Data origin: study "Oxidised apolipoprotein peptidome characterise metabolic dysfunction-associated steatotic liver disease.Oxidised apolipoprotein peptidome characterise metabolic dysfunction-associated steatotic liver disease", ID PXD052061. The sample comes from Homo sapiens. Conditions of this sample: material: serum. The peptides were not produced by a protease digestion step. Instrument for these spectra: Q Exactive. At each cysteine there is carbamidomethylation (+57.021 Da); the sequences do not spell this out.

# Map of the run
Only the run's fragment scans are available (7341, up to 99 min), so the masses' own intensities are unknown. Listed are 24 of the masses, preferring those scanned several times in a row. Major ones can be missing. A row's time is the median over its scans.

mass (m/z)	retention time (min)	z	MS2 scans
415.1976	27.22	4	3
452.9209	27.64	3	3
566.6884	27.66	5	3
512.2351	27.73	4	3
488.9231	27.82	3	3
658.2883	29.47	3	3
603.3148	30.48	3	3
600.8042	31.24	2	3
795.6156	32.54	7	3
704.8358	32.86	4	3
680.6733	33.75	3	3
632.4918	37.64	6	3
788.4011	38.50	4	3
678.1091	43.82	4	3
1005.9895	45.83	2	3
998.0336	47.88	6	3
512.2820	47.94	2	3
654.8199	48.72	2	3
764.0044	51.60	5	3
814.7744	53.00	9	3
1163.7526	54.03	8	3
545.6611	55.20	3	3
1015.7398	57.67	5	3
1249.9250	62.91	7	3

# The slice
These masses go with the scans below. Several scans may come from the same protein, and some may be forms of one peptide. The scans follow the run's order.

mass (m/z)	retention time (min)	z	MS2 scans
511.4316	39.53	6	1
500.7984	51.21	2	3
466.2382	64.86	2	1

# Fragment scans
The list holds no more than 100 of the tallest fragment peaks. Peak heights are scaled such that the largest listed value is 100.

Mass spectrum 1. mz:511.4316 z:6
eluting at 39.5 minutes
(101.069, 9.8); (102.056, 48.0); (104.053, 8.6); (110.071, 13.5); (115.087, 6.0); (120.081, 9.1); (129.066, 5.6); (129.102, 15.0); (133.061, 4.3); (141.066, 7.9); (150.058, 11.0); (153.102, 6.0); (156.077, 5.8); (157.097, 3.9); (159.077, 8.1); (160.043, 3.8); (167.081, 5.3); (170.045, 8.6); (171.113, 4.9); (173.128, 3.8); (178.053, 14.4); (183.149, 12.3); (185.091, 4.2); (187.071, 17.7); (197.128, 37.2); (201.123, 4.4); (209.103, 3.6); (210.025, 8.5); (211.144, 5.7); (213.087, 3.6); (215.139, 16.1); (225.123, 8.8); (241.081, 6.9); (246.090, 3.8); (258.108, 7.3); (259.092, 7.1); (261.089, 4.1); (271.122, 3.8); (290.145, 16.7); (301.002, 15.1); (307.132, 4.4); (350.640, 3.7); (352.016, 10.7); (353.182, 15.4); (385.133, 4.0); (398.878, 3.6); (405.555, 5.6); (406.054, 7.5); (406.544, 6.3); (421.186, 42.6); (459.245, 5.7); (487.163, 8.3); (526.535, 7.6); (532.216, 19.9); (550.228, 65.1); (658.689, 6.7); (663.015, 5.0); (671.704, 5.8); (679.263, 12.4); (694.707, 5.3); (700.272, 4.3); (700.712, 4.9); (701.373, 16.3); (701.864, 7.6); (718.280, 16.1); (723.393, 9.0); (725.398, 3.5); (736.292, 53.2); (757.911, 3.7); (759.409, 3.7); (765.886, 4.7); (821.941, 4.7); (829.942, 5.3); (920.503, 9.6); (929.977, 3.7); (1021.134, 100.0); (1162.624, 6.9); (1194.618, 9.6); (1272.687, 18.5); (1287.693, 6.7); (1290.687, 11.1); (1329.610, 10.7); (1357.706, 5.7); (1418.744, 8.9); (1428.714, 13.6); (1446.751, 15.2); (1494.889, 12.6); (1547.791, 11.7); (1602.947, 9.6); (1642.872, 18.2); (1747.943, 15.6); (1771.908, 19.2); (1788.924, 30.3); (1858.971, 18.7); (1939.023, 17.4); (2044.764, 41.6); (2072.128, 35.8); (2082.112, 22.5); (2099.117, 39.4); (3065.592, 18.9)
Best hit: no reliable match

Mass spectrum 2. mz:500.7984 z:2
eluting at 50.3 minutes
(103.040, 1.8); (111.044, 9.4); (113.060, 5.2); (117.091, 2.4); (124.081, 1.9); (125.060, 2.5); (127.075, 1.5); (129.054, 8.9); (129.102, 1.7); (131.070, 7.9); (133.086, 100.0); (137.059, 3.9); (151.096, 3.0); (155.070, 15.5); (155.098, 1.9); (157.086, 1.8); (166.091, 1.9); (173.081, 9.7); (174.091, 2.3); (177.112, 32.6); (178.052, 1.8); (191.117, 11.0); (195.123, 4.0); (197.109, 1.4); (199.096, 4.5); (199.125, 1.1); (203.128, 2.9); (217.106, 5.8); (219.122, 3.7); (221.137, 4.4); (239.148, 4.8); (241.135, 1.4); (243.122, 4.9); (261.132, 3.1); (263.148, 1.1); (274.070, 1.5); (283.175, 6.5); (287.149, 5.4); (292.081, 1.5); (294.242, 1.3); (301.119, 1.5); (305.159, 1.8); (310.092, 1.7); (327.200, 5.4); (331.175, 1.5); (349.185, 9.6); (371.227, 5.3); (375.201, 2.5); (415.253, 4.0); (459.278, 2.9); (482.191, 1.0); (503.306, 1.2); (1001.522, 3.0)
Best hit: none found

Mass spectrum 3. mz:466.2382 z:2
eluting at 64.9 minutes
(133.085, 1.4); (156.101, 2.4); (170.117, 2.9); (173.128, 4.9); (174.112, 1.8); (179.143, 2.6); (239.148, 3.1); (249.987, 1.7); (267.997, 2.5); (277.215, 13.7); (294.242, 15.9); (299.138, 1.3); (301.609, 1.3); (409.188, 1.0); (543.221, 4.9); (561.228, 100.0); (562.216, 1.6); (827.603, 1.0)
Best hit: no reliable match

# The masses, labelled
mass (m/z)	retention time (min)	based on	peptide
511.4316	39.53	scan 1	unlabelled
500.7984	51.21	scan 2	likely an ethoxylated polymer, one of a series with steps of C2H4O
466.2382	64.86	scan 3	unlabelled